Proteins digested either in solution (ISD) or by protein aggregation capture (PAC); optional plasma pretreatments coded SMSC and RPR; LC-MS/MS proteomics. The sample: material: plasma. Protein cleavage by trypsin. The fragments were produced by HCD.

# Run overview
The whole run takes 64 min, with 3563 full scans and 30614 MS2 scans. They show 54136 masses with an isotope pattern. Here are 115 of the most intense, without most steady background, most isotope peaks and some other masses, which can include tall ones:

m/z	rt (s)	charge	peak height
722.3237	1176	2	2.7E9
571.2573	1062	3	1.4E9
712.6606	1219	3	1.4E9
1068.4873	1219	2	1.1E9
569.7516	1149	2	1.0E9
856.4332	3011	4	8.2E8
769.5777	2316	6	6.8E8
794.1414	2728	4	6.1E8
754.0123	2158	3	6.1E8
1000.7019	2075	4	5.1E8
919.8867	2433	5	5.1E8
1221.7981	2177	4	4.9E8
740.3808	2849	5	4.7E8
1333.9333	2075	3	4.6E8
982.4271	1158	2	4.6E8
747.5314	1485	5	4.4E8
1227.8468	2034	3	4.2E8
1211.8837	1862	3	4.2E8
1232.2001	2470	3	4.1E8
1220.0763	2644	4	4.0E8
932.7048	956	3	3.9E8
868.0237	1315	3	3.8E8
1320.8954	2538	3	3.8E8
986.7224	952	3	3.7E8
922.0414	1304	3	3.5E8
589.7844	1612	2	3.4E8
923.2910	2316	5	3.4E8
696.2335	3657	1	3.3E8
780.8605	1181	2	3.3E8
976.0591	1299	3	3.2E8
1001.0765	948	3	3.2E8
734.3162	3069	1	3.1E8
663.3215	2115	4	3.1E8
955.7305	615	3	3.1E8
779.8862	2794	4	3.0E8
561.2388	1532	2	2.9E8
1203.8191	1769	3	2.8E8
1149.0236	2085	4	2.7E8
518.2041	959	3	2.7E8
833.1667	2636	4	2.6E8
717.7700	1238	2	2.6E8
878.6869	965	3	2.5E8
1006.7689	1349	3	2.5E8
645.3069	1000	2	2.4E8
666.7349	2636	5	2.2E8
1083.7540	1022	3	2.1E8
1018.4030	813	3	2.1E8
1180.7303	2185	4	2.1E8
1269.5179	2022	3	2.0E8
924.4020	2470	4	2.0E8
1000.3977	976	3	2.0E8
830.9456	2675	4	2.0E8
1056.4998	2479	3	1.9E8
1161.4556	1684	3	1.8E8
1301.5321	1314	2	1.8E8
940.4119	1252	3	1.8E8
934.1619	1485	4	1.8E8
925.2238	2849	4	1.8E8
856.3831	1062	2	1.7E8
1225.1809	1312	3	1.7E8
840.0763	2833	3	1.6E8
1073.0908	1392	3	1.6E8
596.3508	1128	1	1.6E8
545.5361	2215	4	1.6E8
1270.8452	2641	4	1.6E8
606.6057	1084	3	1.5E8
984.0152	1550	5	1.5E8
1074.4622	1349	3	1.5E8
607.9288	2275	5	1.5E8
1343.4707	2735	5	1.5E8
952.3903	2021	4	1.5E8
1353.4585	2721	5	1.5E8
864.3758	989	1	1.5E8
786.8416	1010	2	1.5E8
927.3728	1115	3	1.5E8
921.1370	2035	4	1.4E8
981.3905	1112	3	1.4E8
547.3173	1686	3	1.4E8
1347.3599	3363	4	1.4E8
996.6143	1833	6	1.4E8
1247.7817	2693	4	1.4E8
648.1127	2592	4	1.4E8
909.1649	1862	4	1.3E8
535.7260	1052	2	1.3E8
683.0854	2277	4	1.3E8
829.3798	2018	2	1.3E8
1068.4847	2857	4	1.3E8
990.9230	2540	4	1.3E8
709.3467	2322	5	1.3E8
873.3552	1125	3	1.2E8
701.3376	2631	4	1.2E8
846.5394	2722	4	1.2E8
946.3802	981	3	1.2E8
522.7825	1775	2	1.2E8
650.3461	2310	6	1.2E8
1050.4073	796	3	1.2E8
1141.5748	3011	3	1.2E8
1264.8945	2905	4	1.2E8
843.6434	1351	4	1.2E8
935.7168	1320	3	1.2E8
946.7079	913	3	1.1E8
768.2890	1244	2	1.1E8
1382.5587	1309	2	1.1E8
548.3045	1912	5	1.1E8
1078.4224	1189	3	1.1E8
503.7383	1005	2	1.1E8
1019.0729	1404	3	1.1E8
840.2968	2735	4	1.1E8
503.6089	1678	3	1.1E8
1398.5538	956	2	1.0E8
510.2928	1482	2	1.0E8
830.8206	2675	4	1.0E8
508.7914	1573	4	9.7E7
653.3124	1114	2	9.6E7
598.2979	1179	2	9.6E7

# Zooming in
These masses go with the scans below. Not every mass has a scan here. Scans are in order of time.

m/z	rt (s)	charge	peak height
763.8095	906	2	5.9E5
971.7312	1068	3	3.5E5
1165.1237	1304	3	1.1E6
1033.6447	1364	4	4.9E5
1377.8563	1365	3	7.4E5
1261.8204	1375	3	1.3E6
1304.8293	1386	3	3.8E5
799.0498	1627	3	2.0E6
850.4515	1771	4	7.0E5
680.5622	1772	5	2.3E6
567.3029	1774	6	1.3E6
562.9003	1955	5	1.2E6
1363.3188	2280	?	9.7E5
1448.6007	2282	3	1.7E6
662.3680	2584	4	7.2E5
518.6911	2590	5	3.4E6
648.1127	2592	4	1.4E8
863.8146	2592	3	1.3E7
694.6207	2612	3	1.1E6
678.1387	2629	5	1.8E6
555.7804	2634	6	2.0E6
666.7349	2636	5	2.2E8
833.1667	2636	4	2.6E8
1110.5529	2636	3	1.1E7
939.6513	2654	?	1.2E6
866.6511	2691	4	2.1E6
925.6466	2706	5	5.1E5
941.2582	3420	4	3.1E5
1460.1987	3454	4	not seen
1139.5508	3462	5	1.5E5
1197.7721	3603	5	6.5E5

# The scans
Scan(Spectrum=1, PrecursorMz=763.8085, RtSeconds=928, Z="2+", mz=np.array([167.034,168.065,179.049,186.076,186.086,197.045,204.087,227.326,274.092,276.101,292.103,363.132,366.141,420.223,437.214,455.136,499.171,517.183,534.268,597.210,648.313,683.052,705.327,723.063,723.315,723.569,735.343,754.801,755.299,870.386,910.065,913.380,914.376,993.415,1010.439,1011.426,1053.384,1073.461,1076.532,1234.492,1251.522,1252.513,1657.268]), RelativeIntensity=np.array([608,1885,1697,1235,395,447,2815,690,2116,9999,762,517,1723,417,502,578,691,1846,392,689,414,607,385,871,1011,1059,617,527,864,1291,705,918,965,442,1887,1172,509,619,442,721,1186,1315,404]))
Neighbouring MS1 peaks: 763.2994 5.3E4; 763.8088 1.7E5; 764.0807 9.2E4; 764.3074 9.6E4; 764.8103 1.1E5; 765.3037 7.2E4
Best hit: QC[+57.0215]NNPPPQNGGSPC[+57.0215] 0.90
Assignments:
276.10	y2
1010.44	y10
517.18	b4
179.05	y1
1251.52	b12
914.38	y9 iso1
913.38	y9
755.30	precursor-NH3^2+
1234.49	b12-NH3
499.17	b4-H2O
597.21	b5-NH3
754.80	precursor-H2O^2+
363.13	y3
437.21	int(PPQN)
993.42	y10-NH3
420.22	int(PPPQ)
534.27	int(PPPQN)

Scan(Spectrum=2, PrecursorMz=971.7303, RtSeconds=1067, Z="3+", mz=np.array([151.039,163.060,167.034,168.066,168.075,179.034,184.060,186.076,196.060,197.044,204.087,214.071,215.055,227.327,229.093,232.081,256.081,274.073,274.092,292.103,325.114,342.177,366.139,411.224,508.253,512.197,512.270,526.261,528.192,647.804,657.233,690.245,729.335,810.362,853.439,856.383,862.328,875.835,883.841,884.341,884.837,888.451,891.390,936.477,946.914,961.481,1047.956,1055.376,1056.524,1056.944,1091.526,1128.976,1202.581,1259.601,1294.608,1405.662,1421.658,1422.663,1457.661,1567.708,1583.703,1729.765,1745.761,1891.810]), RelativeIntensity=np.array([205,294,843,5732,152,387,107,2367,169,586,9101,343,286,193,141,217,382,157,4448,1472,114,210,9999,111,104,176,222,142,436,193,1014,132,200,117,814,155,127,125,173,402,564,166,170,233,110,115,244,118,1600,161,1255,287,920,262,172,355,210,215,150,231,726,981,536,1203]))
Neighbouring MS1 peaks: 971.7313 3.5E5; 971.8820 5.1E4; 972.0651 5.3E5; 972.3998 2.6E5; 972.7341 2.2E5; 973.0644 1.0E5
Best hit: NN[+2059.7349]LTTYK 0.90
Assignments:
366.14	ox HexHexNAc
204.09	ox HexNAc
168.07	ox HexNAc-2H2O
274.09	ox NeuAc-H2O
186.08	ox HexNAc-H2O
1056.52	Y1
292.10	ox NeuAc
657.23	ox HexHexNAcNeuAc
1202.58	Y1+Fuc
853.44	Y0
1583.70	Y4
1745.76	Y5
528.19	ox Hex2HexNAc
1405.66	Y2+Fuc
1259.60	Y2
512.27	y4
1422.66	Y3 iso1
1421.66	Y3
342.18	b3
512.20	ox HexHexNAcFuc
526.26	b5-H2O
229.09	b2
411.22	y3

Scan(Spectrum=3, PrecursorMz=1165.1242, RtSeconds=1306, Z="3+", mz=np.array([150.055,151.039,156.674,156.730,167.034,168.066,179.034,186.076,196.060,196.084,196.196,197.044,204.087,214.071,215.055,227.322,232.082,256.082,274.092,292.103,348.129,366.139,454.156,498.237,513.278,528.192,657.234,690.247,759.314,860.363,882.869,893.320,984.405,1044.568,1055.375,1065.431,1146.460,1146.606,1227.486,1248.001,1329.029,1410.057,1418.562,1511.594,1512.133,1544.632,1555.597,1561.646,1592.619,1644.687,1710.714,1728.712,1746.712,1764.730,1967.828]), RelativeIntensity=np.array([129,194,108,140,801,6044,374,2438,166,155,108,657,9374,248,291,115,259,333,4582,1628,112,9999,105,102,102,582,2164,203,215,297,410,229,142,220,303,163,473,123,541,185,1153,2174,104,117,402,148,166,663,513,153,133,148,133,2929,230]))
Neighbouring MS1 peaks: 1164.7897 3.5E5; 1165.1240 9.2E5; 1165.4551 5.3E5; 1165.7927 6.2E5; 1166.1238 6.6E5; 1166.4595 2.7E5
Best hit: ISEENETTC[+57.0215]YMGK carrying about 1931 Da of N-glycan of unsettled composition, taking the precursor as the M+1 isotope peak 0.90
Assignments:
366.14	ox HexHexNAc
204.09	ox HexNAc
168.07	ox HexNAc-2H2O
1764.73	Y1
186.08	ox HexNAc-H2O
1561.65	Y0
528.19	ox Hex2HexNAc
1227.49	b10
1146.46	Y4^2+
882.87	Y1^2+
860.36	y7
1967.83	Y2
759.31	y6
1065.43	Y3^2+
984.41	Y2^2+
498.24	y4

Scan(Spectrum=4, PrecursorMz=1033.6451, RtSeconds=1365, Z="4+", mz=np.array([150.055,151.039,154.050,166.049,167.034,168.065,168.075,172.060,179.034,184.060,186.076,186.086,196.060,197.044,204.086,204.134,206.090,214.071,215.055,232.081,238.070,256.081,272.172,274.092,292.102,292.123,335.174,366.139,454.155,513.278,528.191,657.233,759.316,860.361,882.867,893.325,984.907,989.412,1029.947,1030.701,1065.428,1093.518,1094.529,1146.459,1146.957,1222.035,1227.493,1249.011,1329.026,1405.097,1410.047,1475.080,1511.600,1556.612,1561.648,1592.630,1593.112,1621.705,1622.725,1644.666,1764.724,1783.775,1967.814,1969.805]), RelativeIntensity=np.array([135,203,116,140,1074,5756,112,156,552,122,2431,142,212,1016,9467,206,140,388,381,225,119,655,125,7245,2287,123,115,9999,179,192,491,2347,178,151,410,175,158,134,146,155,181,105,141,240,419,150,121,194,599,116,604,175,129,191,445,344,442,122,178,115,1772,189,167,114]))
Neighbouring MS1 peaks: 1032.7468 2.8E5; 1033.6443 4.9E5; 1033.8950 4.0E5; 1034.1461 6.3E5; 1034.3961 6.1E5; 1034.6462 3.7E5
Best hit: ISEEN[+2569.9046]ETTC[+57.0215]YMGK 0.90
Assignments:
366.14	ox HexHexNAc
204.09	ox HexNAc
274.09	ox NeuAc-H2O
168.07	ox HexNAc-2H2O
186.08	ox HexNAc-H2O
657.23	ox HexHexNAcNeuAc
292.10	ox NeuAc
1764.72	Y1
528.19	ox Hex2HexNAc
1561.65	Y0
1146.96	Y4^2+ iso1
882.87	Y1^2+
1146.46	Y4^2+
204.13	y2
1065.43	Y3^2+
759.32	y6
1967.81	Y2
860.36	y7
989.41	y8
1227.49	b10
335.17	y3

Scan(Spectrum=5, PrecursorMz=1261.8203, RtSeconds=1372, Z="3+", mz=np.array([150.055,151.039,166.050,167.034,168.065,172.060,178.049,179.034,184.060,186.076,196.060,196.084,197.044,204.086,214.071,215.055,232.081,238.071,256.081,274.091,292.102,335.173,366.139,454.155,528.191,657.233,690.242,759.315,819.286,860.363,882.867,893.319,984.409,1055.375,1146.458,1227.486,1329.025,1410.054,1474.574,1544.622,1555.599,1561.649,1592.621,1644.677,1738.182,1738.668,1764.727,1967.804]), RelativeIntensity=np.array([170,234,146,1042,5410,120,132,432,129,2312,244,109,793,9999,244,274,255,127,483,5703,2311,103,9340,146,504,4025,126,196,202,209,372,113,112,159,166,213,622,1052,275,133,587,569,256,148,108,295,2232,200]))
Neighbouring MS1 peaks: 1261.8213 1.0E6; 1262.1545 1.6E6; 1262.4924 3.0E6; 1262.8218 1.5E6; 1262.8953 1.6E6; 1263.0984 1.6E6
Best hit: ISEENETTC[+57.0215]YMGK carrying about 2222 Da of N-glycan of unsettled composition 0.90
Assignments:
204.09	ox HexNAc
366.14	ox HexHexNAc
274.09	ox NeuAc-H2O
168.07	ox HexNAc-2H2O
657.23	ox HexHexNAcNeuAc
186.08	ox HexNAc-H2O
292.10	ox NeuAc
1764.73	Y1
1561.65	Y0
528.19	ox Hex2HexNAc
882.87	Y1^2+
1227.49	b10
860.36	y7
1967.80	Y2
759.32	y6
1146.46	Y4^2+
984.41	Y2^2+
335.17	y3

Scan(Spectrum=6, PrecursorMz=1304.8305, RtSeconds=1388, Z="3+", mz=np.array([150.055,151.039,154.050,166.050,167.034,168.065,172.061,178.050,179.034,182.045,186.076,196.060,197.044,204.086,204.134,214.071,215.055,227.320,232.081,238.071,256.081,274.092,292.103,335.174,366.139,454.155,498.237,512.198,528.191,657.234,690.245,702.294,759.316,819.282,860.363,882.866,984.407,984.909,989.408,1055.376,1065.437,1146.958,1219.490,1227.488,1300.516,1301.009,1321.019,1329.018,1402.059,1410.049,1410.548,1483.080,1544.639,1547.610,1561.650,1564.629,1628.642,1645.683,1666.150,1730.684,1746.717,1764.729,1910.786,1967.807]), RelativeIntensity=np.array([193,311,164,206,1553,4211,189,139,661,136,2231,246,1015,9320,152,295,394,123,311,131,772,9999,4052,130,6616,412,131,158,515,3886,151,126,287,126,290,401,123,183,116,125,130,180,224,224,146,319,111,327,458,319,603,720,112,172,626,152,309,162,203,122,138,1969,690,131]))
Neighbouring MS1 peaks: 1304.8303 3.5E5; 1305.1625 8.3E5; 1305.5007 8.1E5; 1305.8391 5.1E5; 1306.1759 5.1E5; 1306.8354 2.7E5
Best hit: ISEEN[+2350.8304]ETTC[+57.0215]YMGK 0.90
Assignments:
274.09	ox NeuAc-H2O
204.09	ox HexNAc
366.14	ox HexHexNAc
168.07	ox HexNAc-2H2O
292.10	ox NeuAc
657.23	ox HexHexNAcNeuAc
186.08	ox HexNAc-H2O
1764.73	Y1
1910.79	Y1+Fuc
1561.65	Y0
528.19	ox Hex2HexNAc
882.87	Y1^2+
860.36	y7
759.32	y6
1227.49	b10
984.91	Y2^2+ iso1
512.20	ox HexHexNAcFuc
204.13	y2
498.24	y4
1967.81	Y2
1065.44	Y3^2+
335.17	y3
702.29	b6
984.41	Y2^2+
989.41	y8

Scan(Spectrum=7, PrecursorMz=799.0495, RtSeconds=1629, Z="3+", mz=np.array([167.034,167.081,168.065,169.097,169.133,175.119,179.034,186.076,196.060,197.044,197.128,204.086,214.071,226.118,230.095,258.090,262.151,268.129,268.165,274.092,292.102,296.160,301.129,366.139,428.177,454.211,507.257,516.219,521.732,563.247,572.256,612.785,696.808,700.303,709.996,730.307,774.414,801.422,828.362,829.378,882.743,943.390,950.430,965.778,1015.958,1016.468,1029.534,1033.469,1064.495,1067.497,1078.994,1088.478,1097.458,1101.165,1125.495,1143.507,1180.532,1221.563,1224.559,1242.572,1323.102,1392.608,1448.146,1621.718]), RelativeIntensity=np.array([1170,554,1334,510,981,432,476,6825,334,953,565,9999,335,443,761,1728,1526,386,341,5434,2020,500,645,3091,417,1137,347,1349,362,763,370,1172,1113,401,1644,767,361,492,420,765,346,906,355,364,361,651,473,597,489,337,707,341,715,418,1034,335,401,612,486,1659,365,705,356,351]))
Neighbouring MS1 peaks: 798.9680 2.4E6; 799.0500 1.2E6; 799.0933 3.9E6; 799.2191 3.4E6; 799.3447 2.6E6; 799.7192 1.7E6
Best hit: VPAPPSPQPATYTC[+57.0215]VVSHEDSR 0.90
Assignments:
710.00	y19^3+
262.15	y2
169.13	a2
730.31	y6
829.38	y7
1016.47	y18^2+ iso1
197.13	b2
1064.50	y19^2+
175.12	y1
774.41	b8
1015.96	y18^2+
1621.72	y14
1088.48	y9
268.17	b3
1067.50	b20^2+

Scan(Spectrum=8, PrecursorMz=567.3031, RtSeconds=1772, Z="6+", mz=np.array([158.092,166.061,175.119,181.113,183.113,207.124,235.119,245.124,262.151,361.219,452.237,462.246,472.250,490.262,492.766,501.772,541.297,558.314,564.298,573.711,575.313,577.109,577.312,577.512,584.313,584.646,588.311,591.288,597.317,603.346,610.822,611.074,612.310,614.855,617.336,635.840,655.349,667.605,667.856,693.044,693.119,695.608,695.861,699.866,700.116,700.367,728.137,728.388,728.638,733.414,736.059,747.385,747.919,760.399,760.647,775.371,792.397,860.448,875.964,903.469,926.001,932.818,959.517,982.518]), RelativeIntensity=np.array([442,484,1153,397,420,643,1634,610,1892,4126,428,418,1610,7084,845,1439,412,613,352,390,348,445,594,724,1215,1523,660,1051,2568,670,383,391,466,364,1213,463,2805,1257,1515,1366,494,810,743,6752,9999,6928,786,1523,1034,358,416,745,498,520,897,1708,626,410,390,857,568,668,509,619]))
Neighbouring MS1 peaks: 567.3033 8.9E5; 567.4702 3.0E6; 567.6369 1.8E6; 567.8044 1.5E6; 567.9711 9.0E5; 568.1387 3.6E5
Best hit: SPRPSSYKVILGAHQEVNLEPHVQEIEVSR 0.99
Assignments:
490.26	y4
361.22	y3
655.35	b18^3+
597.32	y10^2+
262.15	y2
775.37	b7
235.12	int(PH)
472.25	y4-H2O
584.65	b16^3+ iso1
501.77	b9^2+
693.04	b19^3+
584.31	b16^3+
617.34	b17^3+
175.12	y1
591.29	int(PHVQE)
903.47	b8
492.77	b9-H2O^2+
603.35	y5
932.82	b25^3+
588.31	y10-H2O^2+
207.12	int(PH-CO)
982.52	b18^2+
558.31	b10^2+
245.12	y2-NH3
959.52	y8
612.31	b6
158.09	y1-NH3
452.24	b8^2+
462.25	int(PHVQ)
736.06	b20^3+
541.30	b15^3+
860.45	y7
181.11	y3^2+
875.96	b16^2+
614.86	b11^2+
564.30	precursor-H2O^6+

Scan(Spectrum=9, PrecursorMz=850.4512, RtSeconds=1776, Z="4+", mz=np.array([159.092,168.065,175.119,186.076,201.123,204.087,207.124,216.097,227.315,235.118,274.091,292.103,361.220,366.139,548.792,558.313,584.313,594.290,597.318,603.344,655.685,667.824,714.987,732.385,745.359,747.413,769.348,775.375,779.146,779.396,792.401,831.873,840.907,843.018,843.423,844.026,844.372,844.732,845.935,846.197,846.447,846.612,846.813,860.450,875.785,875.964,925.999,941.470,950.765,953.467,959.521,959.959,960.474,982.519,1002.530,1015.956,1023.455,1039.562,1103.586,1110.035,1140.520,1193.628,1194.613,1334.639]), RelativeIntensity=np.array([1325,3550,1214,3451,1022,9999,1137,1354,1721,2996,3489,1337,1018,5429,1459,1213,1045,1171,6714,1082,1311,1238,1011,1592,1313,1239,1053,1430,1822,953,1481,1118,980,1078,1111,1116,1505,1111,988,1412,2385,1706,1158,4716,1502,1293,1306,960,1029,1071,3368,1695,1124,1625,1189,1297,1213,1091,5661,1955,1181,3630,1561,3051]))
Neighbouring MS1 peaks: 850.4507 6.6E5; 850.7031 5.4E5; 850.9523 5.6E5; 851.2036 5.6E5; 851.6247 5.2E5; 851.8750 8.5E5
Same neutral mass as scan 8, at another charge and at about the same time. Recurring here: scan 8's b16^3+, b18^2+, y1, y3, y5, y7, y8 and y10^2+.
Best hit: SPRPSSYKVILGAHQEVNLEPHVQEIEVSR 0.90
Assignments:
597.32	y10^2+
1103.59	b20^2+
860.45	y7
1193.63	y10
959.52	y8
846.45	precursor-NH3^4+ iso1
982.52	b18^2+
732.39	y6
548.79	y9^2+
775.38	b7
846.20	precursor-NH3^4+
875.96	b16^2+
747.41	b14^2+
175.12	y1
558.31	b10^2+
1002.53	b9
843.42	y7-NH3
603.34	y5
584.31	b16^3+
361.22	y3

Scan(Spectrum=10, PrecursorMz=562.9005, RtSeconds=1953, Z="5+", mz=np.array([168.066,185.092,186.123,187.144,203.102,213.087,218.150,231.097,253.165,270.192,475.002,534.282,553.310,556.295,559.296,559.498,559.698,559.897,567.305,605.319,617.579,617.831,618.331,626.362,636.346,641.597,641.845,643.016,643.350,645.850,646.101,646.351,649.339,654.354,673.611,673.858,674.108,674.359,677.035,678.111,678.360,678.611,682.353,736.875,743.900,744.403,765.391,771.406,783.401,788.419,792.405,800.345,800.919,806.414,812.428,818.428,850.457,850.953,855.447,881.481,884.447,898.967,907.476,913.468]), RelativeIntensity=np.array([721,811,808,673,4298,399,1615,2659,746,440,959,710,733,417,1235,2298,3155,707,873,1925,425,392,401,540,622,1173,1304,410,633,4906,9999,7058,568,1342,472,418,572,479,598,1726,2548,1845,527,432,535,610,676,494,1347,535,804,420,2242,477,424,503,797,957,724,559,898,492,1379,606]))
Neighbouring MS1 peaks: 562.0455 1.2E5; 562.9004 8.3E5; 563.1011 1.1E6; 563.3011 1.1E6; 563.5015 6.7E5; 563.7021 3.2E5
Best hit: TELRPGETLNVNFLLRMDRAHEAK 0.90
Assignments:
203.10	a2
559.70	precursor-NH3^5+ iso1
231.10	b2
559.50	precursor-NH3^5+
800.92	y13^2+
605.32	y15^3+
218.15	y2
907.48	y15^2+
783.40	b7
654.35	b6
559.30	precursor-H2O^5+
850.95	y14^2+ iso1
884.45	b8
567.31	y14^3+
792.41	y13-NH3^2+
850.46	y14^2+
534.28	y13^3+
559.90	precursor-NH3^5+ iso2
765.39	b7-H2O
643.35	y16^3+ iso1
636.35	b6-H2O
744.40	y12^2+ iso1
626.36	a6
743.90	y12^2+
898.97	y15-NH3^2+
556.30	b10^2+
643.02	y16^3+
213.09	b2-H2O

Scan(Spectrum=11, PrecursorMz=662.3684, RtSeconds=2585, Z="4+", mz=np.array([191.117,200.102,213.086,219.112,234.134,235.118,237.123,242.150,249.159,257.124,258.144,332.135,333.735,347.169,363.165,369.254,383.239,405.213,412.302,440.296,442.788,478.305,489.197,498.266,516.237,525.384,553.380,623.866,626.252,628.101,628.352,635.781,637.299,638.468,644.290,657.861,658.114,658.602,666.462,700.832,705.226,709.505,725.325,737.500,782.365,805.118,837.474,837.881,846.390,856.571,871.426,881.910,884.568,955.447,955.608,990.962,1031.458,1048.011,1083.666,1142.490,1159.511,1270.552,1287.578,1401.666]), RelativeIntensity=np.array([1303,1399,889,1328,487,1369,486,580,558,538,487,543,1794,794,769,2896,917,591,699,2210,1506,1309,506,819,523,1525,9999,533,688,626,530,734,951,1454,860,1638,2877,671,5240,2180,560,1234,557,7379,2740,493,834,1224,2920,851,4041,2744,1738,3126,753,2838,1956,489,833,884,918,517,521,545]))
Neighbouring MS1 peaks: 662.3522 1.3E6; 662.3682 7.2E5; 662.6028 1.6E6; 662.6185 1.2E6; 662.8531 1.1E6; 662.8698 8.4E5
Best hit: no peptide assigned

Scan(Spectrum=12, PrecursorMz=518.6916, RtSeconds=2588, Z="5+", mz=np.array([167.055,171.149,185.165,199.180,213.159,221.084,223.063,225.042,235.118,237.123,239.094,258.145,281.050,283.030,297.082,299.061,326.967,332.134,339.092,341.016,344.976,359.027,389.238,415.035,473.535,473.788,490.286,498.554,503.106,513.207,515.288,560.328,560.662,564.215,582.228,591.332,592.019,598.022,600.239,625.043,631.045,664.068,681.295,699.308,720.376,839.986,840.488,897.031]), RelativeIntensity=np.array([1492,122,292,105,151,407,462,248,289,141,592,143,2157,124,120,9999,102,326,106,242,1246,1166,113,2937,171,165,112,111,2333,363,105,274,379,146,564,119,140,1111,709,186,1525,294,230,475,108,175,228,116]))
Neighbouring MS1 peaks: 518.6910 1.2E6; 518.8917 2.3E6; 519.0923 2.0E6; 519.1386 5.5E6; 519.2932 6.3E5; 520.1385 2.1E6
Best hit: HPDYSVVLLLRLAKTYETTLEK 0.90
Assignments:
631.05	y16^3+
598.02	y15^3+
600.24	b5
582.23	b5-H2O
699.31	b6
560.66	y14^3+ iso1
513.21	b4
332.13	b3-H2O
664.07	y17^3+
235.12	b2
560.33	y14^3+
681.30	b6-H2O
840.49	y14^2+ iso1
839.99	y14^2+
258.15	y2-H2O
591.33	y5
389.24	y3
490.29	y4
720.38	y6
515.29	precursor-NH3^5+

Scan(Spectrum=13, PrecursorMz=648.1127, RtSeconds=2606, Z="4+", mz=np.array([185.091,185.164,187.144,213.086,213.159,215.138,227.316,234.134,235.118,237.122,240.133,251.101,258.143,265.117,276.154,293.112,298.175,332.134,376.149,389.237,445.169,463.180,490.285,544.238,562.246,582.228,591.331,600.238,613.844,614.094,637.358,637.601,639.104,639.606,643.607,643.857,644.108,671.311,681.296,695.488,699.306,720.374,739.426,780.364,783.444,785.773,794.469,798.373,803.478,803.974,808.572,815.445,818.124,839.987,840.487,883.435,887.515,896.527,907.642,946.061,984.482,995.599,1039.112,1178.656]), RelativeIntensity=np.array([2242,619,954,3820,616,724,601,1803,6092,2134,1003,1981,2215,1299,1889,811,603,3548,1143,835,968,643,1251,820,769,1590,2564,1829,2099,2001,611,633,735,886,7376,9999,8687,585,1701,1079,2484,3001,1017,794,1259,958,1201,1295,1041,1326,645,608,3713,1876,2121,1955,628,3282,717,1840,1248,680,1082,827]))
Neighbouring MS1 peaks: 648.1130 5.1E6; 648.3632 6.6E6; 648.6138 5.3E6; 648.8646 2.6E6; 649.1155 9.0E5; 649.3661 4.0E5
The same neutral mass as scan 12, at another charge and at about the same time. Recurring here: scan 12's b2, b5, b6, y3, y4, y5, y6 and y14^2+.
Best hit: HPDYSVVLLLRLAKTYETTLEK 0.99
Assignments:
643.86	precursor-NH3^4+
644.11	precursor-NH3^4+ iso1
643.61	precursor-H2O^4+
235.12	b2
213.09	int(PD)
818.12	y21^3+
332.13	b3-H2O
896.53	y15^2+
720.37	y6
591.33	y5
699.31	b6
185.09	int(PD-CO)
258.14	y2-H2O
237.12	int(TY-CO)
840.49	y14^2+ iso1
613.84	y21^4+
614.09	y21^4+ iso1
251.10	int(YS)
883.44	y7
276.15	y2
839.99	y14^2+
946.06	y16^2+
600.24	b5
681.30	b6-H2O
582.23	b5-H2O
803.97	b14^2+ iso1
265.12	int(TY)
798.37	b7
783.44	y13^2+
490.29	y4
984.48	y8
794.47	b14-H2O^2+
376.15	int(PDY)
1039.11	y18^2+
803.48	b14^2+
739.43	b13^2+
785.77	y20^3+
187.14	int(TL-CO)
389.24	y3
293.11	int(YE)
780.36	b7-H2O
562.25	int(PDYSV)
215.14	int(TL)
995.60	y17^2+
463.18	int(PDYS)
887.52	y15-H2O^2+
185.16	int(VL-CO)
213.16	int(VL)
671.31	a6

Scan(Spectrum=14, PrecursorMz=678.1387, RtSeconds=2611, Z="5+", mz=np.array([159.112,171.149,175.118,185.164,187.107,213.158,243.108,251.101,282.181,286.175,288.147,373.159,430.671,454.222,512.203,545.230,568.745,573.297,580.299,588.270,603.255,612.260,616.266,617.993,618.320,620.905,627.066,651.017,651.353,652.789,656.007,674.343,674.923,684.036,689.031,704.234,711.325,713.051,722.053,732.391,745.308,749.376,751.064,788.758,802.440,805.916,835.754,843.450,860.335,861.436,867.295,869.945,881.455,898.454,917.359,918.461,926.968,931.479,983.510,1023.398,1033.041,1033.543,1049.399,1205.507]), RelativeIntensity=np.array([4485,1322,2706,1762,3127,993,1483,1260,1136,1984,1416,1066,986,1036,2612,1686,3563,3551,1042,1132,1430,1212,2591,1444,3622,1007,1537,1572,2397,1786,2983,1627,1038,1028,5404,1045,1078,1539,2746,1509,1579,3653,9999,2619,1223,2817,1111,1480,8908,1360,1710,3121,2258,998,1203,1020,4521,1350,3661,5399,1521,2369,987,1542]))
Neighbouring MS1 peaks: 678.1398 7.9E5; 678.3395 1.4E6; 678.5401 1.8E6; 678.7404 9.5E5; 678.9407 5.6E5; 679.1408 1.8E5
Best hit: RMPC[+57.0215]AEDYLSVVLNQLC[+57.0215]VLH[+57.0215]EKTPVSDR 0.70
Assignments:
751.06	y19^3+
860.34	b7
689.03	y17^3+
1023.40	b8
926.97	y15^2+
159.11	int(SV-CO)
983.51	y16^2+
749.38	y12^2+
618.32	y15^3+
568.75	b9^2+
573.30	y5
187.11	int(SV)
869.95	y14^2+
656.01	y16^3+
805.92	y13^2+
722.05	y18^3+
175.12	y1
788.76	y20^3+
512.20	b8^2+
616.27	b5
1033.54	y17^2+ iso1
881.46	y22^3+
286.18	int(SVV)
652.79	b11-H2O^2+
185.16	int(VL-CO)
545.23	b4
674.34	y6
745.31	b6
1205.51	b10-H2O
1033.04	y17^2+
243.11	int(NQ)
603.26	b10-H2O^2+
288.15	b2
861.44	y14-NH3^2+
931.48	y8
802.44	y7
612.26	b10^2+
588.27	a5
711.33	b12^2+
373.16	b6^2+
580.30	y14^3+
918.46	y15-NH3^2+
213.16	int(VL)
430.67	b7^2+

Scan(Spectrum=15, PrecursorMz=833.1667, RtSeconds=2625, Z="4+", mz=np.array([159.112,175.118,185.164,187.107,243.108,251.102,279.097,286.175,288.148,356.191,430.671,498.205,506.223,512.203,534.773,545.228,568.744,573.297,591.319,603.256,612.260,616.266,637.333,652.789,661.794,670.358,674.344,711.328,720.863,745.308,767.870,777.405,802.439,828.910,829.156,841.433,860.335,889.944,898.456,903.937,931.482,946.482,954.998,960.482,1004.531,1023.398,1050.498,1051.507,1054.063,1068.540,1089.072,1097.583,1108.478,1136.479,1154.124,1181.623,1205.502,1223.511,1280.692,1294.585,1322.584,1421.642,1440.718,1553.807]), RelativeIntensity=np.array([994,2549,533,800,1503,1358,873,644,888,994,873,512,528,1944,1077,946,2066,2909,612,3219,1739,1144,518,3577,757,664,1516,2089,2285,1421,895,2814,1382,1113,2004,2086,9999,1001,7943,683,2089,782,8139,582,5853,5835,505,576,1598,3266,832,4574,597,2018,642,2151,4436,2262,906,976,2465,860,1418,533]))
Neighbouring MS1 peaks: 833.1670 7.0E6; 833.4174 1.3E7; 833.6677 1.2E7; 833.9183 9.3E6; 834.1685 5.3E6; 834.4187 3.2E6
Best hit: RMPC[+57.0215]AEDYLSVVLNQLC[+57.0215]VLHEKTPVSDR 0.99
Assignments:
860.34	b7
955.00	y16^2+
898.46	y15^2+
1004.53	y17^2+
1023.40	b8
1097.58	y19^2+
1205.50	b10-H2O
652.79	b11-H2O^2+
1068.54	y9
603.26	b10-H2O^2+
573.30	y5
777.41	y13^2+
175.12	y1
1322.58	b11
720.86	y12^2+
1223.51	b10
1181.62	y10
711.33	b12^2+
931.48	y8
841.43	y14^2+
568.74	b9^2+
1136.48	b9
829.16	precursor-NH3^4+ iso1
512.20	b8^2+
612.26	b10^2+
1054.06	y18^2+
674.34	y6
243.11	int(NQ)
745.31	b6
1440.72	y12
802.44	y7
251.10	int(DY-CO)
616.27	b5
828.91	precursor-NH3^4+
534.77	y9^2+
889.94	y15-NH3^2+
159.11	int(SV-CO)
356.19	int(LNQ)
1294.59	a11
545.23	b4
1280.69	y11
767.87	b13^2+
288.15	b2
430.67	b7^2+
279.10	int(DY)
1421.64	b12
1089.07	y19-NH3^2+
187.11	int(SV)
946.48	y16-NH3^2+
661.79	b11^2+
286.18	int(SVV)
1154.12	y20^2+
591.32	y10^2+
1051.51	y9-NH3
1553.81	y13

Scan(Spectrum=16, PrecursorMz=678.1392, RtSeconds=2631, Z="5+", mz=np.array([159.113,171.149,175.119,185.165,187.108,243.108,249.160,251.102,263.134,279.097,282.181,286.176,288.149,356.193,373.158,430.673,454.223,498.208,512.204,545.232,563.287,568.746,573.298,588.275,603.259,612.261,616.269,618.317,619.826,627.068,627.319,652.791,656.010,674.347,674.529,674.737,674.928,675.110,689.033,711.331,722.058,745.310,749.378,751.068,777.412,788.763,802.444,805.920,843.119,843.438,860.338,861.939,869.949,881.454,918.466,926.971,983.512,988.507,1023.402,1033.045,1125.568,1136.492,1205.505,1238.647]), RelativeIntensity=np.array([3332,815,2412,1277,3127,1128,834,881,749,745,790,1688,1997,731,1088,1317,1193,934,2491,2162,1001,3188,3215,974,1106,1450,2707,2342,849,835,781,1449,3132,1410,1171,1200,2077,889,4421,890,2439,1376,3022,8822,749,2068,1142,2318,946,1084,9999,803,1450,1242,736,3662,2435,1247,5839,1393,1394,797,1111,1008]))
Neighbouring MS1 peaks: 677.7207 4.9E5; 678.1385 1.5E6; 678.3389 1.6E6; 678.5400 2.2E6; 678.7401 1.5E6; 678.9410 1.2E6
Relative to scan 15, this peptide measures about 57.02 Da heavier. Shared peaks include that scan's b9, b9^2+, b10^2+, b12^2+, y1, y5, y6 and y7. Moved by the same mass, divided by the ion's charge: that scan's y8 to 988.51, y9 to 1125.57, y9^2+ to 563.29, y10 to 1238.65, y10^2+ to 619.83.
Best hit: RMPC[+57.0215]AEDYLSVVLNQLC[+57.0215]VLHE[+57.0215]KTPVSDR 0.60; or RMPC[+57.0215]AEDYLSVVLNQLC[+57.0215]VLHEK[+57.0215]TPVSDR 0.05; or RMPC[+57.0215]AEDYLSVVLNQLC[+57.0215]VLH[+57.0215]EKTPVSDR 0.05
Assignments (first sequence):
860.34	b7
751.07	y19^3+
1023.40	b8
689.03	y17^3+
926.97	y15^2+
159.11	int(SV-CO)
573.30	y5
568.75	b9^2+
656.01	y16^3+
187.11	int(SV)
749.38	y12^2+
616.27	b5
512.20	b8^2+
722.06	y18^3+
983.51	y16^2+
175.12	y1
618.32	y15^3+
805.92	y13^2+
545.23	b4
788.76	y20^3+
288.15	b2
286.18	int(SVV)
612.26	b10^2+
869.95	y14^2+
652.79	b11-H2O^2+
674.35	y6
1125.57	y9
1033.05	y17^2+
745.31	b6
430.67	b7^2+
988.51	y8
881.45	y22^3+
674.74	precursor-NH3^5+
802.44	y7
243.11	int(NQ)
1205.51	b10-H2O
603.26	b10-H2O^2+
373.16	b6^2+
1238.65	y10
563.29	y9^2+
588.28	a5
843.12	y21^3+
711.33	b12^2+
251.10	int(DY-CO)
619.83	y10^2+
1136.49	b9
279.10	int(DY)
356.19	int(LNQ)

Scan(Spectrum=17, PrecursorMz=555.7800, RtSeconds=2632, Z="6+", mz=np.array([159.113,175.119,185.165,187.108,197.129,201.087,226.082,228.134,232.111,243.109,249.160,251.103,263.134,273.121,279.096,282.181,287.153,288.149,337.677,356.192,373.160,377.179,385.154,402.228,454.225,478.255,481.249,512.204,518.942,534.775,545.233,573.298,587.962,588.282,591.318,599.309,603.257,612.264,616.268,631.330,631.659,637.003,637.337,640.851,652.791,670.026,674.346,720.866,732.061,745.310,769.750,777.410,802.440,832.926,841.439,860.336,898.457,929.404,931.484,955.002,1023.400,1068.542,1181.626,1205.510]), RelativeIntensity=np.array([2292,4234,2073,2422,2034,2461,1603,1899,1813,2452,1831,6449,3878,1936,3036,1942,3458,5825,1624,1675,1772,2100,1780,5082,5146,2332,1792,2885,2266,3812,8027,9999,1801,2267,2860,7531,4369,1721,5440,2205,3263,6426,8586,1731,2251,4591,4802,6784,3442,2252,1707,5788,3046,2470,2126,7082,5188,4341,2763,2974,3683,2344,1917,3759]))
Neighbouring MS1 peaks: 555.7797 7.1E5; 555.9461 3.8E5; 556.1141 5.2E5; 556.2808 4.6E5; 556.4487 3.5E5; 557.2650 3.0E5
The same neutral mass as scan 15, at another charge and at about the same time. Shared peaks include that scan's y9^2+, y10, y10^2+, y12^2+, y13^2+, y14^2+, y15^2+ and y16^2+.
Best hit: RMPC[+57.0215]AEDYLSVVLNQLC[+57.0215]VLHEKTPVSDR 0.99
Assignments:
573.30	y5
637.34	y16^3+ iso1
545.23	b4
599.31	y15^3+
860.34	b7
720.87	y12^2+
251.10	int(DY-CO)
637.00	y16^3+
288.15	b2
777.41	y13^2+
616.27	b5
898.46	y15^2+
674.35	y6
670.03	y17^3+
603.26	b10-H2O^2+
175.12	y1
534.78	y9^2+
1205.51	b10-H2O
1023.40	b8
287.15	y5^2+
732.06	y19^3+
802.44	y7
279.10	int(DY)
955.00	y16^2+
512.20	b8^2+
591.32	y10^2+
931.48	y8
832.93	y14-NH3^2+
201.09	int(AE)
243.11	int(NQ)
187.11	int(SV)
1068.54	y9
159.11	int(SV-CO)
745.31	b6
652.79	b11-H2O^2+
841.44	y14^2+
377.18	y3
197.13	int(PV)
273.12	b4^2+
1181.63	y10
228.13	int(LN)
373.16	b6^2+
640.85	y11^2+
612.26	b10^2+
769.75	y20^3+
356.19	int(LNQ)
337.68	y6^2+

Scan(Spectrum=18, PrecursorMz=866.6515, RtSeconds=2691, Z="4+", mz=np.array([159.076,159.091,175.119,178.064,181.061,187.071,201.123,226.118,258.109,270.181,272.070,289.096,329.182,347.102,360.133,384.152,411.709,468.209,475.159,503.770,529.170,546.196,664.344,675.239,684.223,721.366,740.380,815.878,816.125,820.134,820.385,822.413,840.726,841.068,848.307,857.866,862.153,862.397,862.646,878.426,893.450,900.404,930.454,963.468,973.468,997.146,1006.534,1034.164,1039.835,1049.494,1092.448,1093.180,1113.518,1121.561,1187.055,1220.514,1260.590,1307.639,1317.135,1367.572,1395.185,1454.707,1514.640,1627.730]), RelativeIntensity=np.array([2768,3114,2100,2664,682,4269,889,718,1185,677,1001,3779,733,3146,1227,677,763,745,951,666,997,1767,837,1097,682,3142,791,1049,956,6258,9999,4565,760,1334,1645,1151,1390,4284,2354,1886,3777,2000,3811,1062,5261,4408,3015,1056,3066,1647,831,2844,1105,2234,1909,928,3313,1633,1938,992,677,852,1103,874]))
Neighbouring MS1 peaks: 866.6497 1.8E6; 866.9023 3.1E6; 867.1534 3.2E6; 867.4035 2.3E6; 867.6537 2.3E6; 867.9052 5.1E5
Best hit: GEC[+57.0215]QAEGVLFFQGDREWFWDLATGTMKER 0.99
Assignments:
820.39	y27^4+ iso1
820.13	y27^4+
973.47	y24^3+
822.41	y7
997.15	y25^3+
862.40	precursor-NH3^4+
187.07	b2
930.45	y23^3+
289.10	int(C[+57.0215]Q)
893.45	y8
1260.59	y20^2+
347.10	b3
721.37	y6
159.09	Imm-W
1039.84	y26^3+
1006.53	y9
1093.18	y27^3+
159.08	a2
862.65	precursor-NH3^4+ iso1
1121.56	y10
175.12	y1
1317.14	y21^2+
1187.06	y19^2+
878.43	y21^3+
546.20	b5
1049.49	y17^2+
1307.64	y11
862.15	precursor-H2O^4+
841.07	y20^3+ iso1
360.13	int(C[+57.0215]QA)
258.11	int(AEG)
1113.52	y18^2+
675.24	b6
963.47	y15^2+
529.17	b5-NH3
475.16	b4
1220.51	b20-H2O^2+
1454.71	y12
664.34	y5
411.71	y7^2+
840.73	y20^3+
270.18	int(GVL)
1395.19	y23^2+
503.77	y9^2+

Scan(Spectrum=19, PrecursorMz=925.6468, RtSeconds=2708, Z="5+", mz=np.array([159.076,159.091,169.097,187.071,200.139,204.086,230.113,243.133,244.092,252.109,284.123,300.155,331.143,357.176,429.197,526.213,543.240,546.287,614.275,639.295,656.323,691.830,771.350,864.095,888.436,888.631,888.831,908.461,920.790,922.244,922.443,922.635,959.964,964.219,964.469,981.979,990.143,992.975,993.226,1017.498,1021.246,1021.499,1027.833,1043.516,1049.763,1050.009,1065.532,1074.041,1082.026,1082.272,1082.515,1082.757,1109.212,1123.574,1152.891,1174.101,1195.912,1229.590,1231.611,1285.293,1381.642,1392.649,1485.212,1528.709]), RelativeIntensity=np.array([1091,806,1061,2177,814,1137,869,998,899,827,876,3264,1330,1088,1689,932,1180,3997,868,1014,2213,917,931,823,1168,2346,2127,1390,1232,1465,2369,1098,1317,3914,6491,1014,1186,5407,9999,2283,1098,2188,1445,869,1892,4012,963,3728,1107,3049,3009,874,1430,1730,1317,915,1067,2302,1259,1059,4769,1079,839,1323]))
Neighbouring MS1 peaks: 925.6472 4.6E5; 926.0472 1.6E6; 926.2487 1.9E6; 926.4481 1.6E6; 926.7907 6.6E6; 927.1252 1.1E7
Best hit: DALENIDPATQMMILNCIYFKGSWVNKFPVEMTHNHNFR 0.90
Assignments:
1381.64	y11
300.16	b3
922.44	precursor-NH3^5+ iso1
888.63	y37^5+ iso1
1229.59	y20-NH3^2+
656.32	b6
187.07	b2
888.83	y37^5+ iso2
429.20	b4
922.24	precursor-NH3^5+
1027.83	y25^3+
1109.21	y27^3+
331.14	int(LNC)
1528.71	y12
1152.89	y28^3+
990.14	y24^3+
543.24	b5
888.44	y37^5+
922.64	precursor-NH3^5+ iso2
159.08	a2
357.18	int(LEN)
1285.29	y32^3+
639.30	b6-NH3
1065.53	y26^3+
526.21	b5-NH3
771.35	b7
284.12	int(DPA)
159.09	Imm-W

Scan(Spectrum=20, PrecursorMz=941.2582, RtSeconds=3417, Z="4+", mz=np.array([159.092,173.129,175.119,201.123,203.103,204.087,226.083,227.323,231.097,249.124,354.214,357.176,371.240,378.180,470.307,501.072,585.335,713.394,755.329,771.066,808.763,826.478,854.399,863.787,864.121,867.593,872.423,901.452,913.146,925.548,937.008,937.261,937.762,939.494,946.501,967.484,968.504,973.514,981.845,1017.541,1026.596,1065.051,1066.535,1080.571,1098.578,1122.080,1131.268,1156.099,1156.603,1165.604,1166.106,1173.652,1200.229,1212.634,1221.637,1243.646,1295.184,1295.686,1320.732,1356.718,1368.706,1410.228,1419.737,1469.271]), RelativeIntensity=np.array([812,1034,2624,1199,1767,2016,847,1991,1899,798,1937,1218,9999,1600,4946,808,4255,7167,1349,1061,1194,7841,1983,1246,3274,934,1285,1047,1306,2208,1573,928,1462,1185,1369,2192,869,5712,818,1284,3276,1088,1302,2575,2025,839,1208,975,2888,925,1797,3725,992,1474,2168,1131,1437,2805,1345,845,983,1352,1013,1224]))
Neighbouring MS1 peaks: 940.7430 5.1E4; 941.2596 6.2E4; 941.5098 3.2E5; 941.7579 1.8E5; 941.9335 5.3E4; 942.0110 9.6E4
Best hit: TEVSSNHVLIYLDKVSNQTLSLFFTVLQDVPVR 0.99
Assignments:
371.24	y3
826.48	y7
713.39	y6
470.31	y4
585.34	y5
1173.65	y10
1026.60	y9
864.12	b23^3+ iso1
1156.60	b21-NH3^2+
1295.69	b23^2+ iso1
175.12	y1
1080.57	b10
925.55	y8
967.48	b9
1221.64	b22^2+
854.40	b8
354.21	y3-NH3
231.10	b2
203.10	a2
937.01	precursor-NH3^4+
1212.63	b22-H2O^2+
1295.18	b23^2+
946.50	b25^3+
1410.23	b25-H2O^2+
755.33	b7
1320.73	y11
863.79	b23^3+
357.18	int(LQD)
1131.27	b30^3+
201.12	int(LS)
939.49	a9
1243.65	b11
1065.05	b19^2+
173.13	int(LS-CO)
1368.71	b24^2+
1156.10	b21-H2O^2+
937.26	precursor-NH3^4+ iso1
1356.72	b12
249.12	int(FT)

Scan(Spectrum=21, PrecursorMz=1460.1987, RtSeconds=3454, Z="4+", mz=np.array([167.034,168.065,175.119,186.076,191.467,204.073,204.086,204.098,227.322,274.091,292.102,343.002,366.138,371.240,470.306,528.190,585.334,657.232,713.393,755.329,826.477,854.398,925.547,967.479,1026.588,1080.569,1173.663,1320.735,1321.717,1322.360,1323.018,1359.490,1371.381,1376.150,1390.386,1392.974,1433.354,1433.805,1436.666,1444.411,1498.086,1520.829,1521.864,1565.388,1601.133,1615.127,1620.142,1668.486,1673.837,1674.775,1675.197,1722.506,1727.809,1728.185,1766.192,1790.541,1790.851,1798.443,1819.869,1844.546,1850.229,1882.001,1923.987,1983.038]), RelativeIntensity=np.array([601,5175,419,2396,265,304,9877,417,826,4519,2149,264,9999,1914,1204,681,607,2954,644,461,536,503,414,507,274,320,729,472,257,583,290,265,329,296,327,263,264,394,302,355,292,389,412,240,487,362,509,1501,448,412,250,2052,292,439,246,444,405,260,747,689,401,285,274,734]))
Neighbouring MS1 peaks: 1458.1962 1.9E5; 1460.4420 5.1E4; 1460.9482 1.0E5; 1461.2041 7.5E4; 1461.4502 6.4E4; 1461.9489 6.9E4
Best hit: TEVSSNHVLIYLDKVSN[+2075.7299]QTLSLFFTVLQDVPVR 0.90
Assignments:
366.14	ox HexHexNAc
204.09	ox HexNAc
168.07	ox HexNAc-2H2O
274.09	ox NeuAc-H2O
657.23	ox HexHexNAcNeuAc
186.08	ox HexNAc-H2O
292.10	ox NeuAc
371.24	y3
470.31	y4
1983.04	Y1^2+
1173.66	y10
528.19	ox Hex2HexNAc
713.39	y6
585.33	y5
1322.36	Y1^3+
826.48	y7
967.48	b9
854.40	b8
1320.74	y11
755.33	b7
175.12	y1
925.55	y8
1433.81	y12
1520.83	y13
1080.57	b10
1498.09	Y4^3+
1026.59	y9

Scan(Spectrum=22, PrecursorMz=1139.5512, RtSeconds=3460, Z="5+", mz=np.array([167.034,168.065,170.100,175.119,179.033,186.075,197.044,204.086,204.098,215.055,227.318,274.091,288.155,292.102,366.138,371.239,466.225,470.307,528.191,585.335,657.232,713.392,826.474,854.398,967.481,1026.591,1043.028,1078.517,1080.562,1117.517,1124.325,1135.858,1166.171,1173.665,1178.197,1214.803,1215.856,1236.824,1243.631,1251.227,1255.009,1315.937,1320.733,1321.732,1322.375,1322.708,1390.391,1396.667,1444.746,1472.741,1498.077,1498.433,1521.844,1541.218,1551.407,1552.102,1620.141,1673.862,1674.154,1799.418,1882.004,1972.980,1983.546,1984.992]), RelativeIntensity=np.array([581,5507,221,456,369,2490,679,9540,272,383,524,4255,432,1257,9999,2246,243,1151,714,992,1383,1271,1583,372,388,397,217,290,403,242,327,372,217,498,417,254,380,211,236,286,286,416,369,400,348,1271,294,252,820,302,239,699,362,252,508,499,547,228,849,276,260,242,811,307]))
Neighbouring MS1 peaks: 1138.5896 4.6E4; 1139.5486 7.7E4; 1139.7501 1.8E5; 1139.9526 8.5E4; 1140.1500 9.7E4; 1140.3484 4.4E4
Best hit: TEVSSNHVLIYLDKVSNQTLSLFFTVLQDVPVR carrying about 1931 Da of N-glycan of unsettled composition, taking the precursor as the M+1 isotope peak 0.90
Assignments:
366.14	ox HexHexNAc
204.09	ox HexNAc
168.07	ox HexNAc-2H2O
186.08	ox HexNAc-H2O
371.24	y3
826.47	y7
713.39	y6
1322.71	Y1^3+ iso1
470.31	y4
585.34	y5
528.19	ox Hex2HexNAc
1552.10	Y5^3+
1173.67	y10
175.12	y1
1080.56	b10
1321.73	y11 iso1
1026.59	y9
967.48	b9
854.40	b8
1320.73	y11
1322.38	Y1^3+
1498.08	Y4^3+
1243.63	b11

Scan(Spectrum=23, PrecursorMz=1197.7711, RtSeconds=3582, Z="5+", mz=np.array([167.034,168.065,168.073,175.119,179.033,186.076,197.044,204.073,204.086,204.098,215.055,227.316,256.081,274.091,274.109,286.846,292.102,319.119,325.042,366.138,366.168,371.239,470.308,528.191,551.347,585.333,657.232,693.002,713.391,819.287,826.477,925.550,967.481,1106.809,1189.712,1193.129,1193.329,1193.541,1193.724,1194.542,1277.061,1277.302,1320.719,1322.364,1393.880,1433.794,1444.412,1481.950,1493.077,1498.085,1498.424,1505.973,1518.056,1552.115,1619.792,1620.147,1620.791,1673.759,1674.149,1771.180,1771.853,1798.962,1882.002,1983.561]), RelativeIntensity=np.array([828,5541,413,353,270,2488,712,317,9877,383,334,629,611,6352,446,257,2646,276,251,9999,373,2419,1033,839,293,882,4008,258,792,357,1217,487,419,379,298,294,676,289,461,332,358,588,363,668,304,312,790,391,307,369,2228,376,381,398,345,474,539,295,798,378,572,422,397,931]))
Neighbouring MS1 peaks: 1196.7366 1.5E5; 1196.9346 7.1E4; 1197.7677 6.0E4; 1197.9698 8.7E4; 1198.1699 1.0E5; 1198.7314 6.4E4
Best hit: TEVSSNHVLIYLDKVSNQTLSLFFTVLQDVPVR with an N-glycan of about 2223 Da, composition not settled 0.90
Assignments:
366.14	ox HexHexNAc
204.09	ox HexNAc
168.07	ox HexNAc-2H2O
186.08	ox HexNAc-H2O
371.24	y3
826.48	y7
470.31	y4
585.33	y5
528.19	ox Hex2HexNAc
713.39	y6
1322.36	Y1^3+
925.55	y8
967.48	b9
1552.12	Y5^3+
1498.09	Y4^3+
1320.72	y11
175.12	y1
1433.79	y12

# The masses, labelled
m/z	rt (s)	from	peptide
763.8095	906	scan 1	QC[+57.0215]NNPPPQNGGSPC[+57.0215]
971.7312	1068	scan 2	NN[+2059.7349]LTTYK
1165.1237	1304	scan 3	ISEENETTC[+57.0215]YMGK plus an N-glycan near 1931 Da; its composition is open, taking the precursor as the M+1 isotope peak
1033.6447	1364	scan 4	ISEEN[+2569.9046]ETTC[+57.0215]YMGK
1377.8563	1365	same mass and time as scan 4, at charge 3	ISEEN[+2569.9046]ETTC[+57.0215]YMGK
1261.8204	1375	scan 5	ISEENETTC[+57.0215]YMGK, glycosylated (about 2222 Da of glycan, composition uncertain)
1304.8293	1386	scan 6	ISEEN[+2350.8304]ETTC[+57.0215]YMGK
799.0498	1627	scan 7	VPAPPSPQPATYTC[+57.0215]VVSHEDSR
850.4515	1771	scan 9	SPRPSSYKVILGAHQEVNLEPHVQEIEVSR
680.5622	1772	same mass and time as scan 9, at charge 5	SPRPSSYKVILGAHQEVNLEPHVQEIEVSR
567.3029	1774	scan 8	SPRPSSYKVILGAHQEVNLEPHVQEIEVSR
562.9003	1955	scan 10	TELRPGETLNVNFLLRMDRAHEAK
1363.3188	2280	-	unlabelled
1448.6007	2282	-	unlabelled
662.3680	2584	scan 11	unlabelled
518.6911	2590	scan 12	HPDYSVVLLLRLAKTYETTLEK
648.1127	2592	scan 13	HPDYSVVLLLRLAKTYETTLEK
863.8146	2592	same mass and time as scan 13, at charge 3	HPDYSVVLLLRLAKTYETTLEK
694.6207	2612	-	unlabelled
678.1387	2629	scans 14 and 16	RMPC[+57.0215]AEDYLSVVLNQLC[+57.0215]VLH[+57.0215]EKTPVSDR (uncertain)
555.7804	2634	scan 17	RMPC[+57.0215]AEDYLSVVLNQLC[+57.0215]VLHEKTPVSDR
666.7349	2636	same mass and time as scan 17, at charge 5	RMPC[+57.0215]AEDYLSVVLNQLC[+57.0215]VLHEKTPVSDR
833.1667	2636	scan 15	RMPC[+57.0215]AEDYLSVVLNQLC[+57.0215]VLHEKTPVSDR
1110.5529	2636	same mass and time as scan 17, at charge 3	RMPC[+57.0215]AEDYLSVVLNQLC[+57.0215]VLHEKTPVSDR
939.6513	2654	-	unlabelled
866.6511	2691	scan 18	GEC[+57.0215]QAEGVLFFQGDREWFWDLATGTMKER
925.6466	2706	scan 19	DALENIDPATQMMILNCIYFKGSWVNKFPVEMTHNHNFR
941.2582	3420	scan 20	TEVSSNHVLIYLDKVSNQTLSLFFTVLQDVPVR
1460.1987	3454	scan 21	TEVSSNHVLIYLDKVSN[+2075.7299]QTLSLFFTVLQDVPVR
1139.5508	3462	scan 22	TEVSSNHVLIYLDKVSNQTLSLFFTVLQDVPVR with an N-glycan of about 1931 Da, composition not settled, taking the precursor as the M+1 isotope peak
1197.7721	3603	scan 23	TEVSSNHVLIYLDKVSNQTLSLFFTVLQDVPVR with an N-glycan of about 2223 Da, composition not settled